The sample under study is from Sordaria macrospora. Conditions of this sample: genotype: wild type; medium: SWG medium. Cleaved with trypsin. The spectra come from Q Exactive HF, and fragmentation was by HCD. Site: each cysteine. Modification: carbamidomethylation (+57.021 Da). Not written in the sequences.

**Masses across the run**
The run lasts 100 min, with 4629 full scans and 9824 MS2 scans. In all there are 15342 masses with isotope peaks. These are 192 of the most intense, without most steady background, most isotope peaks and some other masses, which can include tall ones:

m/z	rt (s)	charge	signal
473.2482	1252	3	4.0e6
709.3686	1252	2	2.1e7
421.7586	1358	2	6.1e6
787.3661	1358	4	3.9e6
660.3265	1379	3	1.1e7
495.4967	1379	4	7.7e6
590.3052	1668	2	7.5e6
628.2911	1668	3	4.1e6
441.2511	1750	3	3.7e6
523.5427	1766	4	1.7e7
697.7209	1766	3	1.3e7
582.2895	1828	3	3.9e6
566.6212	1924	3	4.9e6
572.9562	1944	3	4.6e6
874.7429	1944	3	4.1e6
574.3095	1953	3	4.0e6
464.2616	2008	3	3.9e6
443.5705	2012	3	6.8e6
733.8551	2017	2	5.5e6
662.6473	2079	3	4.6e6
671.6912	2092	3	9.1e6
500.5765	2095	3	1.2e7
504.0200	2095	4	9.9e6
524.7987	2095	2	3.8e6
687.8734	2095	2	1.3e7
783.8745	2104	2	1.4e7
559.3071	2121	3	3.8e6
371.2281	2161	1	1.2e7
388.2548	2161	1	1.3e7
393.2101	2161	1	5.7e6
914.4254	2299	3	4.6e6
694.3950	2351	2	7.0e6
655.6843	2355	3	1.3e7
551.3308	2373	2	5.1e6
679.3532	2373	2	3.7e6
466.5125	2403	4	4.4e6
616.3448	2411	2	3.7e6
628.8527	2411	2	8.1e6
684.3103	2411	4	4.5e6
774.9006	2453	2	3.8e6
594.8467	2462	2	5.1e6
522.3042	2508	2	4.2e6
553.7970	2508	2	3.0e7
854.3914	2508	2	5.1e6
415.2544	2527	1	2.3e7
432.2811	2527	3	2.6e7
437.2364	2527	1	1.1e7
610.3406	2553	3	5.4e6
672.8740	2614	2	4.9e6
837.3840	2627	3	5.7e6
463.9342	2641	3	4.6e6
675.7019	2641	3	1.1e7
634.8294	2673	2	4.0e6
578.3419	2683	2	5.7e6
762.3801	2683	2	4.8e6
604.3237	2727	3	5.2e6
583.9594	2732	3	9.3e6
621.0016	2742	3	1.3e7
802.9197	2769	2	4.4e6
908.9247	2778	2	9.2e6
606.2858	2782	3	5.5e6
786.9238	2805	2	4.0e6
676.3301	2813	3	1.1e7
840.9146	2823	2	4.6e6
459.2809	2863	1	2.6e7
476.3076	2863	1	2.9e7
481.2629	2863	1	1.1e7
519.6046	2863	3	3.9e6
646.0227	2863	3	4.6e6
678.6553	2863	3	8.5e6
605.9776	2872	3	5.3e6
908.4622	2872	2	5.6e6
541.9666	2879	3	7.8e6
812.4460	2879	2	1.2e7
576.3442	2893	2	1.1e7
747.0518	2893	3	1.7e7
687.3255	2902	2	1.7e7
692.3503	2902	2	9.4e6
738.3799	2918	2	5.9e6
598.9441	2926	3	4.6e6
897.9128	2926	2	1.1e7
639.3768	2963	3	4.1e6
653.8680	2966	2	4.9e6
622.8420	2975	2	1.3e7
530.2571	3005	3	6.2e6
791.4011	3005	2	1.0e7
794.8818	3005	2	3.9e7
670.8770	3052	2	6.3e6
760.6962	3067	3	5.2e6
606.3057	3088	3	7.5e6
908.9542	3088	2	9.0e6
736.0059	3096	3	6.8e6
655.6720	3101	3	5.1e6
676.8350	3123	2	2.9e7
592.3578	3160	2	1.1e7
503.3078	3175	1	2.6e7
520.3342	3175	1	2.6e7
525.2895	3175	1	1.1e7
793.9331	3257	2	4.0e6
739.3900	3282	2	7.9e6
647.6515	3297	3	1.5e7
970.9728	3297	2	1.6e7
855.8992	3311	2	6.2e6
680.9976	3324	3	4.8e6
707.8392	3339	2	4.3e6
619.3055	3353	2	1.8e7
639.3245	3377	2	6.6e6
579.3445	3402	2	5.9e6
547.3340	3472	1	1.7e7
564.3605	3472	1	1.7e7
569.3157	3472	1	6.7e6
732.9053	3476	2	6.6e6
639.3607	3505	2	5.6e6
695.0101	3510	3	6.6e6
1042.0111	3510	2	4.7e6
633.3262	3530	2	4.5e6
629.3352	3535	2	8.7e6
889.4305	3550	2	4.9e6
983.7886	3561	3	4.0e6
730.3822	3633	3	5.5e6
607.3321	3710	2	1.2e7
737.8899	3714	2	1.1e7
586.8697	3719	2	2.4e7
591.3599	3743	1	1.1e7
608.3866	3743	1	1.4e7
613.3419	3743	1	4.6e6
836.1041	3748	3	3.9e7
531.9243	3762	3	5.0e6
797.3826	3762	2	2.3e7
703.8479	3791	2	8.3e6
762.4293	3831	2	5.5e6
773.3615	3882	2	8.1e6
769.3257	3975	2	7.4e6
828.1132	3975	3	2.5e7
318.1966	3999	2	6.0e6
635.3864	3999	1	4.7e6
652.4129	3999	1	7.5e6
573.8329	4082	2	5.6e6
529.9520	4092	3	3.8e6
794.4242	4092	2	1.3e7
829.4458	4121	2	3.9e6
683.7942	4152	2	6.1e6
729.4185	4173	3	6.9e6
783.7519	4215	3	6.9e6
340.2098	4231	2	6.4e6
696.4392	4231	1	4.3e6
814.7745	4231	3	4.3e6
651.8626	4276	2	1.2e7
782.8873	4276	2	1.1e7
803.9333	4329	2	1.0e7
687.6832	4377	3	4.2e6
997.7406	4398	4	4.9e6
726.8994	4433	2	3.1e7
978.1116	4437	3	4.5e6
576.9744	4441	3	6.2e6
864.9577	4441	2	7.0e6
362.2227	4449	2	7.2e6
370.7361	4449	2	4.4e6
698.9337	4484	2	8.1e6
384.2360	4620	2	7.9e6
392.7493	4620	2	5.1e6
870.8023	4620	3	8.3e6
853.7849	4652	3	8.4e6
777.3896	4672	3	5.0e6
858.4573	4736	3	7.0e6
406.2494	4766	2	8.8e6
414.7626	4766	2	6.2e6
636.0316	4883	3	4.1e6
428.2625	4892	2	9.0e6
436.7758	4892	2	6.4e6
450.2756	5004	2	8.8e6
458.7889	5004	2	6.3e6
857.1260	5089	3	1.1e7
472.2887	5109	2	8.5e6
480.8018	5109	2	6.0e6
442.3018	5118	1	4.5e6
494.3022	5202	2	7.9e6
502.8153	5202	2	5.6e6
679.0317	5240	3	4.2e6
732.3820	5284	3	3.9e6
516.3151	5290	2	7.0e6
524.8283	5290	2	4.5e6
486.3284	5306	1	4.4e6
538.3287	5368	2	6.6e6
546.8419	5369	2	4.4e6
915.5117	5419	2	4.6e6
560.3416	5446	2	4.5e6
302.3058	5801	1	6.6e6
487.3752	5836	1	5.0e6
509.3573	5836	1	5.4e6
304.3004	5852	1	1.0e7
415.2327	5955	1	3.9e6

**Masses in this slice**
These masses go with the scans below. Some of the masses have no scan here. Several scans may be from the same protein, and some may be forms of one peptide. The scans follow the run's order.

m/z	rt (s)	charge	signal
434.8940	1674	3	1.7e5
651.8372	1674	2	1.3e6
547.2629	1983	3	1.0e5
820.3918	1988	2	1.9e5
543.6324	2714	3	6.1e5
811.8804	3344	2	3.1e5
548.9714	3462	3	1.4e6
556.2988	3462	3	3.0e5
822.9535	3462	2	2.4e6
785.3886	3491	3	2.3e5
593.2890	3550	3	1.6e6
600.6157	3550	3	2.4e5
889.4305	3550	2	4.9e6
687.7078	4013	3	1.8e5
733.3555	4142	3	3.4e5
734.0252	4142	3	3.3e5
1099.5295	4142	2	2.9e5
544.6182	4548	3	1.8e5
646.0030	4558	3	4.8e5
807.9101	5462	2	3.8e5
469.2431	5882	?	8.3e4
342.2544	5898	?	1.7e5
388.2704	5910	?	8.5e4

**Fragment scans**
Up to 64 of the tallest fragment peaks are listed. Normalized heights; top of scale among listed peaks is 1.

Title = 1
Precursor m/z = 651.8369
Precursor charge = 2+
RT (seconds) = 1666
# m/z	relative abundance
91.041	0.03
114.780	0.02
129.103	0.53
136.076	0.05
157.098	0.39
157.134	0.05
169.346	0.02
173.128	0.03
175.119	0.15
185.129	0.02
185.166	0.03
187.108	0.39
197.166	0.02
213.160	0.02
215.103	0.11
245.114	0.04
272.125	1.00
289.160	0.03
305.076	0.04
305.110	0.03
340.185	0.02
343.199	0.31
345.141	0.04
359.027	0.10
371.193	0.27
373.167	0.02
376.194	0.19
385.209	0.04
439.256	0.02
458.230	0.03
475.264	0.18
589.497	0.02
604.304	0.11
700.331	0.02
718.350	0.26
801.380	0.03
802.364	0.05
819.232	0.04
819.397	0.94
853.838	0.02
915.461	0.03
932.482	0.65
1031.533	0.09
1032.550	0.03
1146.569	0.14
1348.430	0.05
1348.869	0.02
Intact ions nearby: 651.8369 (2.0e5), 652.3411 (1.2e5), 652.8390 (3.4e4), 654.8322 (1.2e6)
Peaks accounted for: y(1)+ = 175.12; y(2)+ = 289.16; y(3)+ = 376.19; y(4)+ = 475.26; y(5)+ = 604.30; y(6)+ = 718.35; y(7)+ = 819.40; y(8)+ = 932.48; y(10)+ = 1146.57; b(2)+ = 157.10; b(3)+ = 272.13; b(4)+ = 371.19; y(7)-H2O+ = 801.38; y(7)-NH3+ = 802.36; y(8)-NH3+ = 915.46; a(2)+ = 129.10; a(4)+ = 343.20; internal-VI-CO = 185.17; internal-VS = 187.11; internal-VI = 213.16; internal-VD = 215.10; internal-TNE = 345.14
Sequences that fit:
- GVDVITNEVSNR (confidence 99%)

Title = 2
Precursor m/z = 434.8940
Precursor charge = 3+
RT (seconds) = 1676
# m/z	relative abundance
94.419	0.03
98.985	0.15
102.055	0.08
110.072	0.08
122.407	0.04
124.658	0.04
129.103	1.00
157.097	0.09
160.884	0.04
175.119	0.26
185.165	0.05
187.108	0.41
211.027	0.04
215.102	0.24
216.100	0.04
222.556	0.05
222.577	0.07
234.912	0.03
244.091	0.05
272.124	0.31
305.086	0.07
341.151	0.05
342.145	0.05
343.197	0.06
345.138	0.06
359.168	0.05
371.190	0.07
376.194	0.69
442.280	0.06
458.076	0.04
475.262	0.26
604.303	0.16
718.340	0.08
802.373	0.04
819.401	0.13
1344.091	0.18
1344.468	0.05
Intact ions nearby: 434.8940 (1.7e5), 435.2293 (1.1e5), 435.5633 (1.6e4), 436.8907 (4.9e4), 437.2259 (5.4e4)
Same neutral mass as scan 1, at another charge and at about the same time. Recurring here: that scan's b(3)+, b(4)+, y(1)+, y(3)+, y(4)+, y(5)+, y(6)+ and y(7)+.
Peaks accounted for: y(1)+ = 175.12; y(3)+ = 376.19; y(4)+ = 475.26; y(5)+ = 604.30; y(6)+ = 718.34; y(7)+ = 819.40; b(2)+ = 157.10; b(3)+ = 272.12; b(4)+ = 371.19; y(3)-NH3+ = 359.17; y(7)-NH3+ = 802.37; a(2)+ = 129.10; a(4)+ = 343.20; internal-VS = 187.11; internal-VD = 215.10; internal-TN = 216.10; internal-NE = 244.09; internal-TNE = 345.14; imm. E = 102.06
Sequences that fit:
- GVDVITNEVSNR (confidence 99%)

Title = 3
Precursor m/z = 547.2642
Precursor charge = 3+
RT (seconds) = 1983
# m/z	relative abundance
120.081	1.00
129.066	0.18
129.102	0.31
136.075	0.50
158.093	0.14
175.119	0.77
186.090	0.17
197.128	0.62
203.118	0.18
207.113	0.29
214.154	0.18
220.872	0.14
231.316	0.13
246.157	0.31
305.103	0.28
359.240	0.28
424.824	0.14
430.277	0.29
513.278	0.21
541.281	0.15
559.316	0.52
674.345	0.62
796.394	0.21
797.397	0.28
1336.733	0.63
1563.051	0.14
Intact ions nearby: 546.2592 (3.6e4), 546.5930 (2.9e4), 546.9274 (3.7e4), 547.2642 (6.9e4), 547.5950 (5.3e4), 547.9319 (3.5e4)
Peaks accounted for: y(1)+ = 175.12; y(2)+ = 246.16; y(3)+ = 359.24; y(4)+ = 430.28; y(5)+ = 559.32; y(6)+ = 674.35; y(1)-NH3+ = 158.09; a(2)+ = 214.15; imm. F = 120.08
Sequences that fit:
- QLSFTM[Oxidation]NQDEAIAR (confidence 90%)

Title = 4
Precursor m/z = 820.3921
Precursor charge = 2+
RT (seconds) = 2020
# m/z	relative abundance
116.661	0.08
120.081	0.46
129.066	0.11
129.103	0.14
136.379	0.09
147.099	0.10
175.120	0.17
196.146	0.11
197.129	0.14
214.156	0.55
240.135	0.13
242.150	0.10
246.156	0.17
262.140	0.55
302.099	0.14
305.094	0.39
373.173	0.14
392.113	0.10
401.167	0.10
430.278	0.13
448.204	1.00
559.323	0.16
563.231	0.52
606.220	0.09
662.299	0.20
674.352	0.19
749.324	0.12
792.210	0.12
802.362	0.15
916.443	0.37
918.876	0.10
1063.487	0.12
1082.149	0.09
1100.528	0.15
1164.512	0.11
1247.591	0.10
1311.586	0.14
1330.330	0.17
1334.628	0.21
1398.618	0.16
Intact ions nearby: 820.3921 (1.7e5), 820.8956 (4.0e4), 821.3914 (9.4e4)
Same neutral mass as scan 3, in a different charge state. Recurring here: scan 3's y(1)+, y(2)+, y(4)+, y(5)+ and y(6)+.
Peaks accounted for: y(1)+ = 175.12; y(2)+ = 246.16; y(4)+ = 430.28; y(5)+ = 559.32; y(6)+ = 674.35; y(8)+ = 916.44; y(9)+ = 1063.49; y(10)+ = 1164.51; y(11)+ = 1311.59; y(12)+ = 1398.62; b(2)+ = 242.15; y(10)-CH4SO+ = 1100.53; y(12)-CH4SO+ = 1334.63; a(2)+ = 214.16; imm. F = 120.08
Sequences that fit:
- QLSFTM[Oxidation]NQDEAIAR (confidence 99%)

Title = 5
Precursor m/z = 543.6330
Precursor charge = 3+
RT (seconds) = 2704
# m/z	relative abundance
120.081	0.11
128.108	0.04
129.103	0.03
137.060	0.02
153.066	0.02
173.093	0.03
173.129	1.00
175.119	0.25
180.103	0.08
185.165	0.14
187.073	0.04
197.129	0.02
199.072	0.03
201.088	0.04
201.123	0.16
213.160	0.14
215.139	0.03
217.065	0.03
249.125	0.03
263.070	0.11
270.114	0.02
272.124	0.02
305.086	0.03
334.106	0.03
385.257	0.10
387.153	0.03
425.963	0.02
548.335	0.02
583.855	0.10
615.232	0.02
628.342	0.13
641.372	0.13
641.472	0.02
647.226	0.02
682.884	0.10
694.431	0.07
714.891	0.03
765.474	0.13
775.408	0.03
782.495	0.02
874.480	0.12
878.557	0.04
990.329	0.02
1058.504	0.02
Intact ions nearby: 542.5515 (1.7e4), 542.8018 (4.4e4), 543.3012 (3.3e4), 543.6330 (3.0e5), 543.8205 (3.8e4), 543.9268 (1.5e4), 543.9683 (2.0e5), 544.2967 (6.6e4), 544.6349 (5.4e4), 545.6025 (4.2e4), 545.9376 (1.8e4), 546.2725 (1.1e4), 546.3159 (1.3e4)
Peaks accounted for: y(1)+ = 175.12; y(3)+ = 385.26; y(7)+ = 782.50; y(10)++ = 548.34; y(11)++ = 583.86; y(12)++ = 641.37; y(13)++ = 714.89; b(2)+ = 201.12; y(6)-NH3+ = 694.43; y(7)-NH3+ = 765.47; y(8)-NH3+ = 878.56; y(13)-CH4SO++ = 682.88; a(2)+ = 173.13; internal-AE-CO = 173.09; internal-DA = 187.07; internal-AE = 201.09; internal-M[Oxidation]D = 263.07; internal-AAE = 272.12; internal-M[Oxidation]DA = 334.11; internal-DAAE = 387.15
Sequences that fit:
- SLM[Oxidation]DAAEIAGLRPLR (confidence 99%)

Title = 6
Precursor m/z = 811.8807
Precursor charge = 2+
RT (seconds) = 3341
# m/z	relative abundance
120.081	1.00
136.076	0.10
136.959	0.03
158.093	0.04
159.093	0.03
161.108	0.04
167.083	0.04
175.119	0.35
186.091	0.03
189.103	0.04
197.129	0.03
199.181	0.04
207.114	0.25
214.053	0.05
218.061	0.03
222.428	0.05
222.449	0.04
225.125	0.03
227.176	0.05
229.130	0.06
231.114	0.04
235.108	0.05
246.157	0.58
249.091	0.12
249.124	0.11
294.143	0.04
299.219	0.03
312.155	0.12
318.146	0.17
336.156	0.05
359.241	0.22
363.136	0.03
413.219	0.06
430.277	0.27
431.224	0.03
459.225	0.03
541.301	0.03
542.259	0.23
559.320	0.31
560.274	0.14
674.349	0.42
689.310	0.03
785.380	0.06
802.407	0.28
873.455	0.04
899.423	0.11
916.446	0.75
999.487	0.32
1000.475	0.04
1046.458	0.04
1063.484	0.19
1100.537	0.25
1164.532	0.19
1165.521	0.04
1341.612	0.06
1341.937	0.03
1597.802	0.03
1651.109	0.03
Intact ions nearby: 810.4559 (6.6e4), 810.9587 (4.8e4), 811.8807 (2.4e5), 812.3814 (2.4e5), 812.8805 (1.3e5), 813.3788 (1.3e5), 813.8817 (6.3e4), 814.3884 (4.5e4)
Compared with scan 4, the neutral mass is about 17.02 Da lighter. Recurring here: that scan's y(1)+, y(2)+, y(4)+, y(5)+, y(6)+, y(8)+, y(9)+ and y(10)+. Moved by the same mass: scan 4's b(2)+ to 225.13.
Peaks accounted for: y(1)+ = 175.12; y(2)+ = 246.16; y(3)+ = 359.24; y(4)+ = 430.28; y(5)+ = 559.32; y(6)+ = 674.35; y(7)+ = 802.41; y(8)+ = 916.45; y(9)+ = 1063.48; y(10)+ = 1164.53; b(2)+ = 225.13; b(3)+ = 312.16; b(4)+ = 459.23; b(5)+ = 560.27; y(1)-NH3+ = 158.09; y(2)-NH3+ = 229.13; y(7)-NH3+ = 785.38; y(8)-NH3+ = 899.42; y(9)-CH4SO+ = 999.49; y(9)-NH3+ = 1046.46; y(10)-CH4SO+ = 1100.54; b(2)-H2O+ = 207.11; b(3)-H2O+ = 294.14; b(5)-H2O+ = 542.26; a(2)+ = 197.13; internal-FT-H2O = 231.11; internal-SF = 235.11; internal-TM[Oxidation] = 249.09; internal-FT = 249.12; internal-SFT-H2O = 318.15; internal-SFT = 336.16; internal-TM[Oxidation]N = 363.14; imm. F = 120.08
Sequences that fit:
- [Gln->pyro-Glu]-QLSFTM[Oxidation]NQDEAIAR (confidence 99%)

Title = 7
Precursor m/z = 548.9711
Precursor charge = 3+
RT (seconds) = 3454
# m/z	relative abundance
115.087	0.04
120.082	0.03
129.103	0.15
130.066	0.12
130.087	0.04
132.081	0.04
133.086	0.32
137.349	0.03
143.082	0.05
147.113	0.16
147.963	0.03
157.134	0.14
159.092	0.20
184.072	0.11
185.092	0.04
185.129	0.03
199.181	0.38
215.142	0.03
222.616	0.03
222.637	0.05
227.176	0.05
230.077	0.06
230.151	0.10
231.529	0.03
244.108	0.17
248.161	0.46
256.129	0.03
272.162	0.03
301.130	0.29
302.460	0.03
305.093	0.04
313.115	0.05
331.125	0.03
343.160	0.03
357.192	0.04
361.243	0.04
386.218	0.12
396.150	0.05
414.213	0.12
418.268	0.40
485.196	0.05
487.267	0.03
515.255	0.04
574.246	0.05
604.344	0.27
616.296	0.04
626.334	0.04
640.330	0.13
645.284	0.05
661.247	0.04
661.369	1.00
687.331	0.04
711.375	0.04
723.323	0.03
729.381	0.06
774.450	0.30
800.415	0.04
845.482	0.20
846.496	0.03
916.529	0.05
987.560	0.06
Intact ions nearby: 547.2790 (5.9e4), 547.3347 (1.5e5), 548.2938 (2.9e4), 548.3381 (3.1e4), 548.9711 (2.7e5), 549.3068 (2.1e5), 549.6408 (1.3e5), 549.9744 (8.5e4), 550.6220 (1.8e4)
Peaks accounted for: y(1)+ = 147.11; y(2)+ = 248.16; y(3)+ = 361.24; y(4)+ = 418.27; y(5)+ = 604.34; y(6)+ = 661.37; y(7)+ = 774.45; y(8)+ = 845.48; y(9)+ = 916.53; y(10)+ = 987.56; b(2)+ = 227.18; b(7)+ = 729.38; b(8)+ = 800.42; y(1)-H2O+ = 129.10; y(1)-NH3+ = 130.09; y(2)-H2O+ = 230.15; b(6)-H2O+ = 640.33; b(7)-H2O+ = 711.38; a(2)+ = 199.18; internal-AA-CO = 115.09; internal-AA = 143.08; internal-AL-CO = 157.13; internal-AL = 185.13; internal-ND = 230.08; internal-GW = 244.11; internal-GIT = 272.16; internal-GWG = 301.13; internal-NDT-H2O = 313.12; internal-NDT = 331.13; internal-IND = 343.16; internal-LGW = 357.19; internal-LGWG = 414.21; imm. W = 159.09
Sequences that fit:
- LINDTTAAALGWGITK (confidence 99%)

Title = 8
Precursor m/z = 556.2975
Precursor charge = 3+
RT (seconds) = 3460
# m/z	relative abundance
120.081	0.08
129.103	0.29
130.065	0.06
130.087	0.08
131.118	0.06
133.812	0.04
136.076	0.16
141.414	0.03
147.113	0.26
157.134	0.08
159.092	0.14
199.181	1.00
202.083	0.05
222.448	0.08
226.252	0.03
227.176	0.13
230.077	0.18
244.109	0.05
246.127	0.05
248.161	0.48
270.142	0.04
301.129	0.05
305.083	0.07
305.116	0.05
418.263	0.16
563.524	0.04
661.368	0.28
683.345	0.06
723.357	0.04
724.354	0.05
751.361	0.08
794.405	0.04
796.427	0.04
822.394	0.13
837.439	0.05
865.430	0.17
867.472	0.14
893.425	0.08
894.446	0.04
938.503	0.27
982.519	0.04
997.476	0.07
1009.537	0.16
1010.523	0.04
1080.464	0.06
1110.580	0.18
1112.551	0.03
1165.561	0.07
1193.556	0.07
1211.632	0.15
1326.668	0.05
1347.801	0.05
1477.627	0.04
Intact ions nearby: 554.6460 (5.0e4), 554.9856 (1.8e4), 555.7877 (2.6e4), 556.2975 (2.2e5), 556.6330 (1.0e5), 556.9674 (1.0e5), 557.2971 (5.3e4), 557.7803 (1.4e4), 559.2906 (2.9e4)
Peaks accounted for: no ion series assigned
Sequences that fit: not identified

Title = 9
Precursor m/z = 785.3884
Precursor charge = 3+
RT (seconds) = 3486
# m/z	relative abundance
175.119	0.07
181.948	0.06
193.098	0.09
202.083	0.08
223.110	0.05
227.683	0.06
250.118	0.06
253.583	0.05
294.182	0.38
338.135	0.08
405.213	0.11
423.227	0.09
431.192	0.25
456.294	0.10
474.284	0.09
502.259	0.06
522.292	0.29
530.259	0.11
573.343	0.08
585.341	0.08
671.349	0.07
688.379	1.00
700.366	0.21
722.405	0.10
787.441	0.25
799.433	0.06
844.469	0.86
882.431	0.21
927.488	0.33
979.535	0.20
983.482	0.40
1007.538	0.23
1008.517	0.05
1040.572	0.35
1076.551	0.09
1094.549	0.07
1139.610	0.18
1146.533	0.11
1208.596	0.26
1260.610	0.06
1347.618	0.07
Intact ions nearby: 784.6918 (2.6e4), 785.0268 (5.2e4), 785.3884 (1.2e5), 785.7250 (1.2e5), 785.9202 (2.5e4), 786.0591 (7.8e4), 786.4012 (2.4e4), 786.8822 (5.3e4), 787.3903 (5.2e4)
Peaks accounted for: y(2)+ = 294.18; y(3)+ = 423.23; y(4)+ = 522.29; y(6)+ = 722.41; y(7)+ = 882.43; y(8)+ = 983.48; y(9)+ = 1146.53; y(10)+ = 1260.61; y(11)+ = 1347.62; b(4)+ = 474.28; b(5)+ = 573.34; b(6)+ = 688.38; b(7)+ = 787.44; b(8)+ = 844.47; b(9)+ = 1007.54; b(10)+ = 1094.55; b(11)+ = 1208.60; y(3)-H2O+ = 405.21; b(6)-NH3+ = 671.35; b(10)-H2O+ = 1076.55; a(9)+ = 979.54; internal-SN = 202.08
Sequences that fit:
- RVAFVDVGYSNYTCSIVEFK (confidence 99%)

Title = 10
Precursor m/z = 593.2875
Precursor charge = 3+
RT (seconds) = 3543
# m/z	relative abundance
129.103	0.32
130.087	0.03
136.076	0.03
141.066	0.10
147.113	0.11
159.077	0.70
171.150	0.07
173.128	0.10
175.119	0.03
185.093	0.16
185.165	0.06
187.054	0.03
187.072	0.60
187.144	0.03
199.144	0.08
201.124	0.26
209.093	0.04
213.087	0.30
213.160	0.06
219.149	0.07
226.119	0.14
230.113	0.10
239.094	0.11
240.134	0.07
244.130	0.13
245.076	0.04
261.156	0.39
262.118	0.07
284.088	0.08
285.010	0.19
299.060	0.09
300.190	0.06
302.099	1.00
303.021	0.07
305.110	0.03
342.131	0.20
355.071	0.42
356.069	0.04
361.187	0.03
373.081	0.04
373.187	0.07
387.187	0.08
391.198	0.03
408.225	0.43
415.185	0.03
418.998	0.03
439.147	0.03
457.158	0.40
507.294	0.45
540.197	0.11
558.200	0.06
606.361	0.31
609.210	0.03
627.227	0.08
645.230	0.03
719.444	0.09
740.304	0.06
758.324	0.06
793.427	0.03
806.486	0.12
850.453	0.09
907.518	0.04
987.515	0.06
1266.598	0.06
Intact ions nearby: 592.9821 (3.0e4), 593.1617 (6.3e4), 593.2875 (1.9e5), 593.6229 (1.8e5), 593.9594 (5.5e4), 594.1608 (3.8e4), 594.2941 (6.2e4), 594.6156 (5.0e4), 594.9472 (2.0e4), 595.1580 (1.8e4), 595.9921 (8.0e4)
Peaks accounted for: y(1)+ = 147.11; y(2)+ = 261.16; y(3)+ = 408.23; y(4)+ = 507.29; y(5)+ = 606.36; y(6)+ = 719.44; y(7)+ = 806.49; y(8)+ = 907.52; b(2)+ = 187.07; b(3)+ = 302.10; b(4)+ = 415.19; y(1)-H2O+ = 129.10; y(1)-NH3+ = 130.09; y(2)-NH3+ = 244.13; y(3)-NH3+ = 391.20; b(3)-H2O+ = 284.09; a(2)+ = 159.08; a(4)+ = 387.19; internal-VV-CO = 171.15; internal-SL-CO = 173.13; internal-PD-CO = 185.09; internal-LV-CO = 185.17; internal-VV = 199.14; internal-SL = 201.12; internal-PD = 213.09; internal-LV = 213.16; internal-DE = 245.08; internal-FN = 262.12; internal-SLV = 300.19; internal-PDE = 342.13; internal-VFN = 361.19; internal-PDED = 457.16
Sequences that fit:
- DADIPDEDTSLVVFNK (confidence 99%)

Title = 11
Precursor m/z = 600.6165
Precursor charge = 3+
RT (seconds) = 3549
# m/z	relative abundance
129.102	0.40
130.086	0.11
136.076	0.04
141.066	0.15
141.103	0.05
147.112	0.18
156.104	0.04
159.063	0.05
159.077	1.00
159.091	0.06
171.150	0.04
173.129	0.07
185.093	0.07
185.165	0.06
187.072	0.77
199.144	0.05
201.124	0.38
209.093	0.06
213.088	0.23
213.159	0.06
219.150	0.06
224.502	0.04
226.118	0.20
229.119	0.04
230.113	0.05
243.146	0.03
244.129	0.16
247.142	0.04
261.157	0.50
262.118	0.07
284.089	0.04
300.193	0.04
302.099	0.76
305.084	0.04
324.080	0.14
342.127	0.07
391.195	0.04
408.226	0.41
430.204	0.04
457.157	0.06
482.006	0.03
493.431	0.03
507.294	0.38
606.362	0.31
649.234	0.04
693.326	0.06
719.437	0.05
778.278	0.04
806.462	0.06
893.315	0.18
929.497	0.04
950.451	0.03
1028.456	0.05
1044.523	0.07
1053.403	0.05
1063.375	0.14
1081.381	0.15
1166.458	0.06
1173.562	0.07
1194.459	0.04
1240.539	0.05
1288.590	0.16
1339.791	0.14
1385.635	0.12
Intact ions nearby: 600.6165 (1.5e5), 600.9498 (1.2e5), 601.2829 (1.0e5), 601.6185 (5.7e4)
Compared with scan 10, the neutral mass is about 21.99 Da heavier. The peaks in common include scan 10's b(2)+, b(3)+, y(1)+, y(2)+, y(3)+, y(4)+, y(5)+ and y(6)+.
Peaks accounted for: y(1)+ = 147.11; y(2)+ = 261.16; y(3)+ = 408.23; y(4)+ = 507.29; y(5)+ = 606.36; y(6)+ = 719.44; y(7)+ = 806.46; y(9)+ = 1044.52; y(10)+ = 1173.56; y(11)+ = 1288.59; y(12)+ = 1385.64; y(12)++ = 693.33; b(2)+ = 187.07; b(3)+ = 302.10; b(8)+ = 893.32; b(10)+ = 1081.38; b(11)+ = 1194.46; y(1)-H2O+ = 129.10; y(1)-NH3+ = 130.09; y(2)-NH3+ = 244.13; y(3)-NH3+ = 391.20; b(3)-H2O+ = 284.09; b(10)-H2O+ = 1063.38; a(2)+ = 159.08; internal-VV-CO = 171.15; internal-SL-CO = 173.13; internal-LV-CO = 185.17; internal-VV = 199.14; internal-SL = 201.12; internal-LV = 213.16; internal-DI = 229.12; internal-VF = 247.14; internal-FN = 262.12; internal-PDE = 342.13
Sequences that fit:
- DADIPDEDTSLVVFNK, carrying a sodium ion in place of a proton (+21.982 Da) at an undetermined site (confidence 90%)

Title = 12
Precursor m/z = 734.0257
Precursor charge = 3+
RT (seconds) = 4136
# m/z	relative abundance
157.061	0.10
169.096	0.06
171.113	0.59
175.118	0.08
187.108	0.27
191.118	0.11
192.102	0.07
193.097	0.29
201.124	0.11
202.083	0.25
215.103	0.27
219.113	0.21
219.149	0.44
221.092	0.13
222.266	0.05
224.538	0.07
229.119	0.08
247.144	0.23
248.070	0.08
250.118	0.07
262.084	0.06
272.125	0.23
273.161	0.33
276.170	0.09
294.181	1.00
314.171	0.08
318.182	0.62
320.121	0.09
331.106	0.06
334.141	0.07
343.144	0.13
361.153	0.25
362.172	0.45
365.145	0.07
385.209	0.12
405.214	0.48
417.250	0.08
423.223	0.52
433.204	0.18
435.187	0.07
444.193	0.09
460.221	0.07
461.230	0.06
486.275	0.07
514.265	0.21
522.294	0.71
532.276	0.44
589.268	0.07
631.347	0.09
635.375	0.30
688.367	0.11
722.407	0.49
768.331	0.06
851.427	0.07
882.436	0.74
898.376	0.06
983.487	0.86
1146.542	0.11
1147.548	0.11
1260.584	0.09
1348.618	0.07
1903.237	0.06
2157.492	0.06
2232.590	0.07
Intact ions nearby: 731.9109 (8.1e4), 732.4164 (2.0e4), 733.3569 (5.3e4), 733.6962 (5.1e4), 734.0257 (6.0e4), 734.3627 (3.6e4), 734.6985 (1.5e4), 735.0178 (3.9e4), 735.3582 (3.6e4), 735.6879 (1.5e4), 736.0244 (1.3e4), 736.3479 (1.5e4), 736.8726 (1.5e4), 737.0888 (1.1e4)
Peaks accounted for: y(2)+ = 294.18; y(3)+ = 423.22; y(4)+ = 522.29; y(5)+ = 635.38; y(6)+ = 722.41; y(7)+ = 882.44; y(8)+ = 983.49; y(9)+ = 1146.54; y(10)+ = 1260.58; b(2)+ = 171.11; b(3)+ = 318.18; b(4)+ = 417.25; b(5)+ = 532.28; b(6)+ = 631.35; b(7)+ = 688.37; b(8)+ = 851.43; y(2)-H2O+ = 276.17; y(3)-H2O+ = 405.21; y(7)-NH3++ = 433.20; b(5)-H2O+ = 514.27; internal-VD-CO = 187.11; internal-AF-CO = 191.12; internal-GY-CO = 193.10; internal-SI = 201.12; internal-SN = 202.08; internal-VD = 215.10; internal-AF = 219.11; internal-FV-CO = 219.15; internal-GY = 221.09; internal-VE = 229.12; internal-FV = 247.14; internal-CS = 248.07; internal-TC = 262.08; internal-DVG = 272.13; internal-VDV = 314.17; internal-CSI-H2O = 343.14; internal-CSI = 361.15; internal-FVD = 362.17; internal-YSN = 365.15; internal-DVGY = 435.19; internal-CSIV = 460.22; y(9)+ iso1 = 1147.55
Sequences that fit:
- VAFVDVGYSNYTCSIVEFK at M+2 (confidence 95%)

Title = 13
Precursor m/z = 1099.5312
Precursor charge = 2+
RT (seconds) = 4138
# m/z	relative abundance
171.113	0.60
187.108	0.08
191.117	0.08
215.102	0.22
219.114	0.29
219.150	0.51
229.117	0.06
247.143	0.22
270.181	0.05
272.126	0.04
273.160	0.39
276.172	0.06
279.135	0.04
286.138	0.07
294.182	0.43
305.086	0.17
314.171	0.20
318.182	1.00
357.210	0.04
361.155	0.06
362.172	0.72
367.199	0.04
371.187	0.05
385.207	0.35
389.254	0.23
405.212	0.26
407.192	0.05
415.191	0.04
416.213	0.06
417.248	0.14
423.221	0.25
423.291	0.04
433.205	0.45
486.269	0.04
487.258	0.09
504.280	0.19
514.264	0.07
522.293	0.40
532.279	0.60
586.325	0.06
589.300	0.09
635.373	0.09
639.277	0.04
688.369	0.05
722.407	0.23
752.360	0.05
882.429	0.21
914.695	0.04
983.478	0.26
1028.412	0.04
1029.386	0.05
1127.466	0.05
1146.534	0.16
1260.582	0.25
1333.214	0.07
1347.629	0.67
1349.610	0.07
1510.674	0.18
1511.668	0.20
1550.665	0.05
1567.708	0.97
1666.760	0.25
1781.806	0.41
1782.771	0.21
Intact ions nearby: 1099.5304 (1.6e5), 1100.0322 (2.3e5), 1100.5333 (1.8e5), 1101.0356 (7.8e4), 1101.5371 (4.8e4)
Against scan 9, this peptide measures about 156.10 Da lighter. The peaks in common include that scan's y(3)+, y(4)+, y(6)+, y(7)+, y(8)+, y(9)+, y(10)+ and y(11)+. Moved by the same mass: that scan's b(4)+ to 318.18 (b(3)+ here), b(5)+ to 417.25 (b(4)+ here), b(6)+ to 532.28 (b(5)+ here), b(8)+ to 688.37 (b(7)+ here).
Peaks accounted for: y(2)+ = 294.18; y(3)+ = 423.22; y(4)+ = 522.29; y(5)+ = 635.37; y(6)+ = 722.41; y(7)+ = 882.43; y(8)+ = 983.48; y(9)+ = 1146.53; y(10)+ = 1260.58; y(11)+ = 1347.63; y(12)+ = 1510.67; y(13)+ = 1567.71; y(14)+ = 1666.76; y(15)+ = 1781.81; b(2)+ = 171.11; b(3)+ = 318.18; b(4)+ = 417.25; b(5)+ = 532.28; b(7)+ = 688.37; y(2)-H2O+ = 276.17; y(3)-H2O+ = 405.21; y(4)-H2O+ = 504.28; y(13)-NH3+ = 1550.67; b(5)-H2O+ = 514.26; a(4)+ = 389.25; internal-VD-CO = 187.11; internal-AF-CO = 191.12; internal-VD = 215.10; internal-AF = 219.11; internal-FV-CO = 219.15; internal-VE = 229.12; internal-FV = 247.14; internal-DVG = 272.13; internal-VDV = 314.17; internal-CSI = 361.16; internal-FVD = 362.17; internal-VGYS = 407.19; internal-AFVD = 433.21; y(12)+ iso1 = 1511.67
Sequences that fit:
- VAFVDVGYSNYTCSIVEFK (confidence 99%)

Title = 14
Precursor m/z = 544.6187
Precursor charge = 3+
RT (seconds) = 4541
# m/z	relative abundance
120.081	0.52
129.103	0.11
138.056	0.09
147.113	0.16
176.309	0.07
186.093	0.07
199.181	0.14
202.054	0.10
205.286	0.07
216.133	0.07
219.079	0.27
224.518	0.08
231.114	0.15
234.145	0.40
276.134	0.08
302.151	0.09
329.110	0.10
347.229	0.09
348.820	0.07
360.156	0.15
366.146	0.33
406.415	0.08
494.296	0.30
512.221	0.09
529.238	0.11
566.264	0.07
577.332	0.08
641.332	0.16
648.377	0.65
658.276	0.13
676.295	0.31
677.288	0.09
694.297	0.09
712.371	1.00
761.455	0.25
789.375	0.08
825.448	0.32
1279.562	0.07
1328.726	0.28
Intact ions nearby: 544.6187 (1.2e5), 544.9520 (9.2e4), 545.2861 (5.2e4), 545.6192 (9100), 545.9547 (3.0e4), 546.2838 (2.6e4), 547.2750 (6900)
Peaks accounted for: y(1)+ = 147.11; y(2)+ = 234.15; y(3)+ = 347.23; y(4)+ = 494.30; y(5)+ = 641.33; y(6)+ = 712.37; y(7)+ = 825.45; b(2)+ = 276.13; b(6)+ = 694.30; y(1)-H2O+ = 129.10; y(2)-H2O+ = 216.13; y(5)-CH4SO+ = 577.33; y(7)-CH4SO+ = 761.46; b(3)-NH3+ = 360.16; b(6)-H2O+ = 676.30; b(7)-H2O+ = 789.38; internal-AM[Oxidation] = 219.08; internal-AM[Oxidation]F = 366.15; imm. F = 120.08
Sequences that fit:
- QFTSTELIAM[Oxidation]FLSK (confidence 99%)

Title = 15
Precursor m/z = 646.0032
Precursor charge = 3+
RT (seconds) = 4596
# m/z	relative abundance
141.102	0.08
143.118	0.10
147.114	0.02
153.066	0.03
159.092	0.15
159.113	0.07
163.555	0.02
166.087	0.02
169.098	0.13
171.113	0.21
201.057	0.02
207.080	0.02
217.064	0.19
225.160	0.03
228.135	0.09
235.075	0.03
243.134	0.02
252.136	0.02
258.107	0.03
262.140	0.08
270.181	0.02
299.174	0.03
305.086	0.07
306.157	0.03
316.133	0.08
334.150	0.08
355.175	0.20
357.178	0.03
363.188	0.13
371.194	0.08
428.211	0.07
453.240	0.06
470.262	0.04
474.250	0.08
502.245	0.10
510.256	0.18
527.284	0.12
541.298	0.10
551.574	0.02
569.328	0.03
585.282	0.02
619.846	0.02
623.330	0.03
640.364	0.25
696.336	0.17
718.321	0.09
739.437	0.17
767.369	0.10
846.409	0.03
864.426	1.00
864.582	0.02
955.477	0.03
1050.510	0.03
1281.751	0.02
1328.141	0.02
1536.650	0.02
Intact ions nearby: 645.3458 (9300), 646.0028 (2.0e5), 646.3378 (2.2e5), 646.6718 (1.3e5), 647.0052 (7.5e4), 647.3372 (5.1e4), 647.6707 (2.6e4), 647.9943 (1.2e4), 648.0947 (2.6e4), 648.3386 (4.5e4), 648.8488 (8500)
Peaks accounted for: y(1)+ = 147.11; y(2)+ = 262.14; y(3)+ = 363.19; y(4)+ = 510.26; y(5)+ = 696.34; y(6)+ = 767.37; y(7)+ = 864.43; b(2)+ = 171.11; b(3)+ = 270.18; b(5)+ = 527.28; b(6)+ = 640.36; b(7)+ = 739.44; y(7)-H2O+ = 846.41; a(2)+ = 143.12; internal-PA-CO = 141.10; internal-PA = 169.10; internal-M[Oxidation]S-CO = 207.08; internal-M[Oxidation]S-H2O = 217.06; internal-VQ = 228.14; internal-M[Oxidation]S = 235.08; internal-EL = 243.13; internal-QE = 258.11; internal-AVQ = 299.17; internal-PAW = 355.18; internal-VQE = 357.18; internal-QEL = 371.19; internal-AVQE = 428.21; internal-VQEL = 470.26; internal-PAWF = 502.25; internal-PAWFTD = 718.32; imm. W = 159.09
Sequences that fit:
- VAVQELVM[Oxidation]SVPAWFTDK (confidence 99%)

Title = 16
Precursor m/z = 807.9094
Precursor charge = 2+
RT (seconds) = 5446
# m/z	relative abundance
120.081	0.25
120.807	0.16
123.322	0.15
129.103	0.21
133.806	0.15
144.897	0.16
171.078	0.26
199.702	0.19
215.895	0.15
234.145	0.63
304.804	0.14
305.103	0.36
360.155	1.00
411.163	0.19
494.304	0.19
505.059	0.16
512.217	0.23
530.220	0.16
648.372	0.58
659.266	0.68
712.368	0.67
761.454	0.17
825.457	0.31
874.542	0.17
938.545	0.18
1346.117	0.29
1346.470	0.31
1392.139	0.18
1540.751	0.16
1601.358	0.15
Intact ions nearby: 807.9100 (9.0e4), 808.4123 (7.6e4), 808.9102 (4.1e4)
Against scan 14, the neutral mass is about 17.03 Da lighter. Shared peaks include scan 14's y(2)+, y(4)+, y(6)+ and y(7)+.
Peaks accounted for: y(2)+ = 234.15; y(4)+ = 494.30; y(6)+ = 712.37; y(7)+ = 825.46; y(8)+ = 938.55; b(3)+ = 360.16; y(1)-H2O+ = 129.10; y(6)-CH4SO+ = 648.37; y(7)-CH4SO+ = 761.45; y(8)-CH4SO+ = 874.54; b(5)-H2O+ = 530.22; b(6)-H2O+ = 659.27; imm. F = 120.08
Sequences that fit:
- [Gln->pyro-Glu]-QFTSTELIAM[Oxidation]FLSK (confidence 90%)

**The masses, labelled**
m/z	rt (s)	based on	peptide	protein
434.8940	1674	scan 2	GVDVITNEVSNR	Heat shock protein Hsp88 (A0A8S8ZYJ1)
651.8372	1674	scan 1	GVDVITNEVSNR	Heat shock protein Hsp88 (A0A8S8ZYJ1)
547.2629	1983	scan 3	QLSFTM[Oxidation]NQDEAIAR	Heat shock protein Hsp88 (A0A8S8ZYJ1)
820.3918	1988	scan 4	QLSFTM[Oxidation]NQDEAIAR	Heat shock protein Hsp88 (A0A8S8ZYJ1)
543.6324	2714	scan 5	SLM[Oxidation]DAAEIAGLRPLR	Heat shock protein Hsp88 (A0A8S8ZYJ1)
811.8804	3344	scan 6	[Gln->pyro-Glu]-QLSFTM[Oxidation]NQDEAIAR	Heat shock protein Hsp88 (A0A8S8ZYJ1)
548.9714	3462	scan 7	LINDTTAAALGWGITK	Heat shock protein Hsp88 (A0A8S8ZYJ1)
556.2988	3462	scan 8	no label	-
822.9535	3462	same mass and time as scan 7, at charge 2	LINDTTAAALGWGITK	Heat shock protein Hsp88 (A0A8S8ZYJ1)
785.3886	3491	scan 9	RVAFVDVGYSNYTCSIVEFK	Heat shock protein Hsp88 (A0A8S8ZYJ1)
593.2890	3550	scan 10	DADIPDEDTSLVVFNK	Heat shock protein Hsp88 (A0A8S8ZYJ1)
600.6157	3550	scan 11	DADIPDEDTSLVVFNK + a sodium ion in place of a proton (+21.982 Da) (site open)	Heat shock protein Hsp88 (A0A8S8ZYJ1)
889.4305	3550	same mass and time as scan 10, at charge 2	DADIPDEDTSLVVFNK	Heat shock protein Hsp88 (A0A8S8ZYJ1)
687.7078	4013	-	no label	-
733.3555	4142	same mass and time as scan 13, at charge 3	VAFVDVGYSNYTCSIVEFK	Heat shock protein Hsp88 (A0A8S8ZYJ1)
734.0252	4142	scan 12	VAFVDVGYSNYTCSIVEFK at M+2	Heat shock protein Hsp88 (A0A8S8ZYJ1)
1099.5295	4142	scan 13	VAFVDVGYSNYTCSIVEFK	Heat shock protein Hsp88 (A0A8S8ZYJ1)
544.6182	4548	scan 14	QFTSTELIAM[Oxidation]FLSK	Heat shock protein Hsp88 (A0A8S8ZYJ1)
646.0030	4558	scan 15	VAVQELVM[Oxidation]SVPAWFTDK	Heat shock protein Hsp88 (A0A8S8ZYJ1)
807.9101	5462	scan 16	[Gln->pyro-Glu]-QFTSTELIAM[Oxidation]FLSK	Heat shock protein Hsp88 (A0A8S8ZYJ1)
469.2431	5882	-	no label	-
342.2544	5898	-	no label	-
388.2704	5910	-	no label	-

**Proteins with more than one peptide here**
- Scans 1, 2, 3, 4, 5, 6, 7, 9, 10, 11, 12, 13, 14, 15 and 16: 9 peptides of Heat shock protein Hsp88 (SMACR_01721, A0A8S8ZYJ1). These scans cover residues 22-33, 110-123, 134-150, 154-184, 196-215, 359-372 and 407-422 of its 707 residues.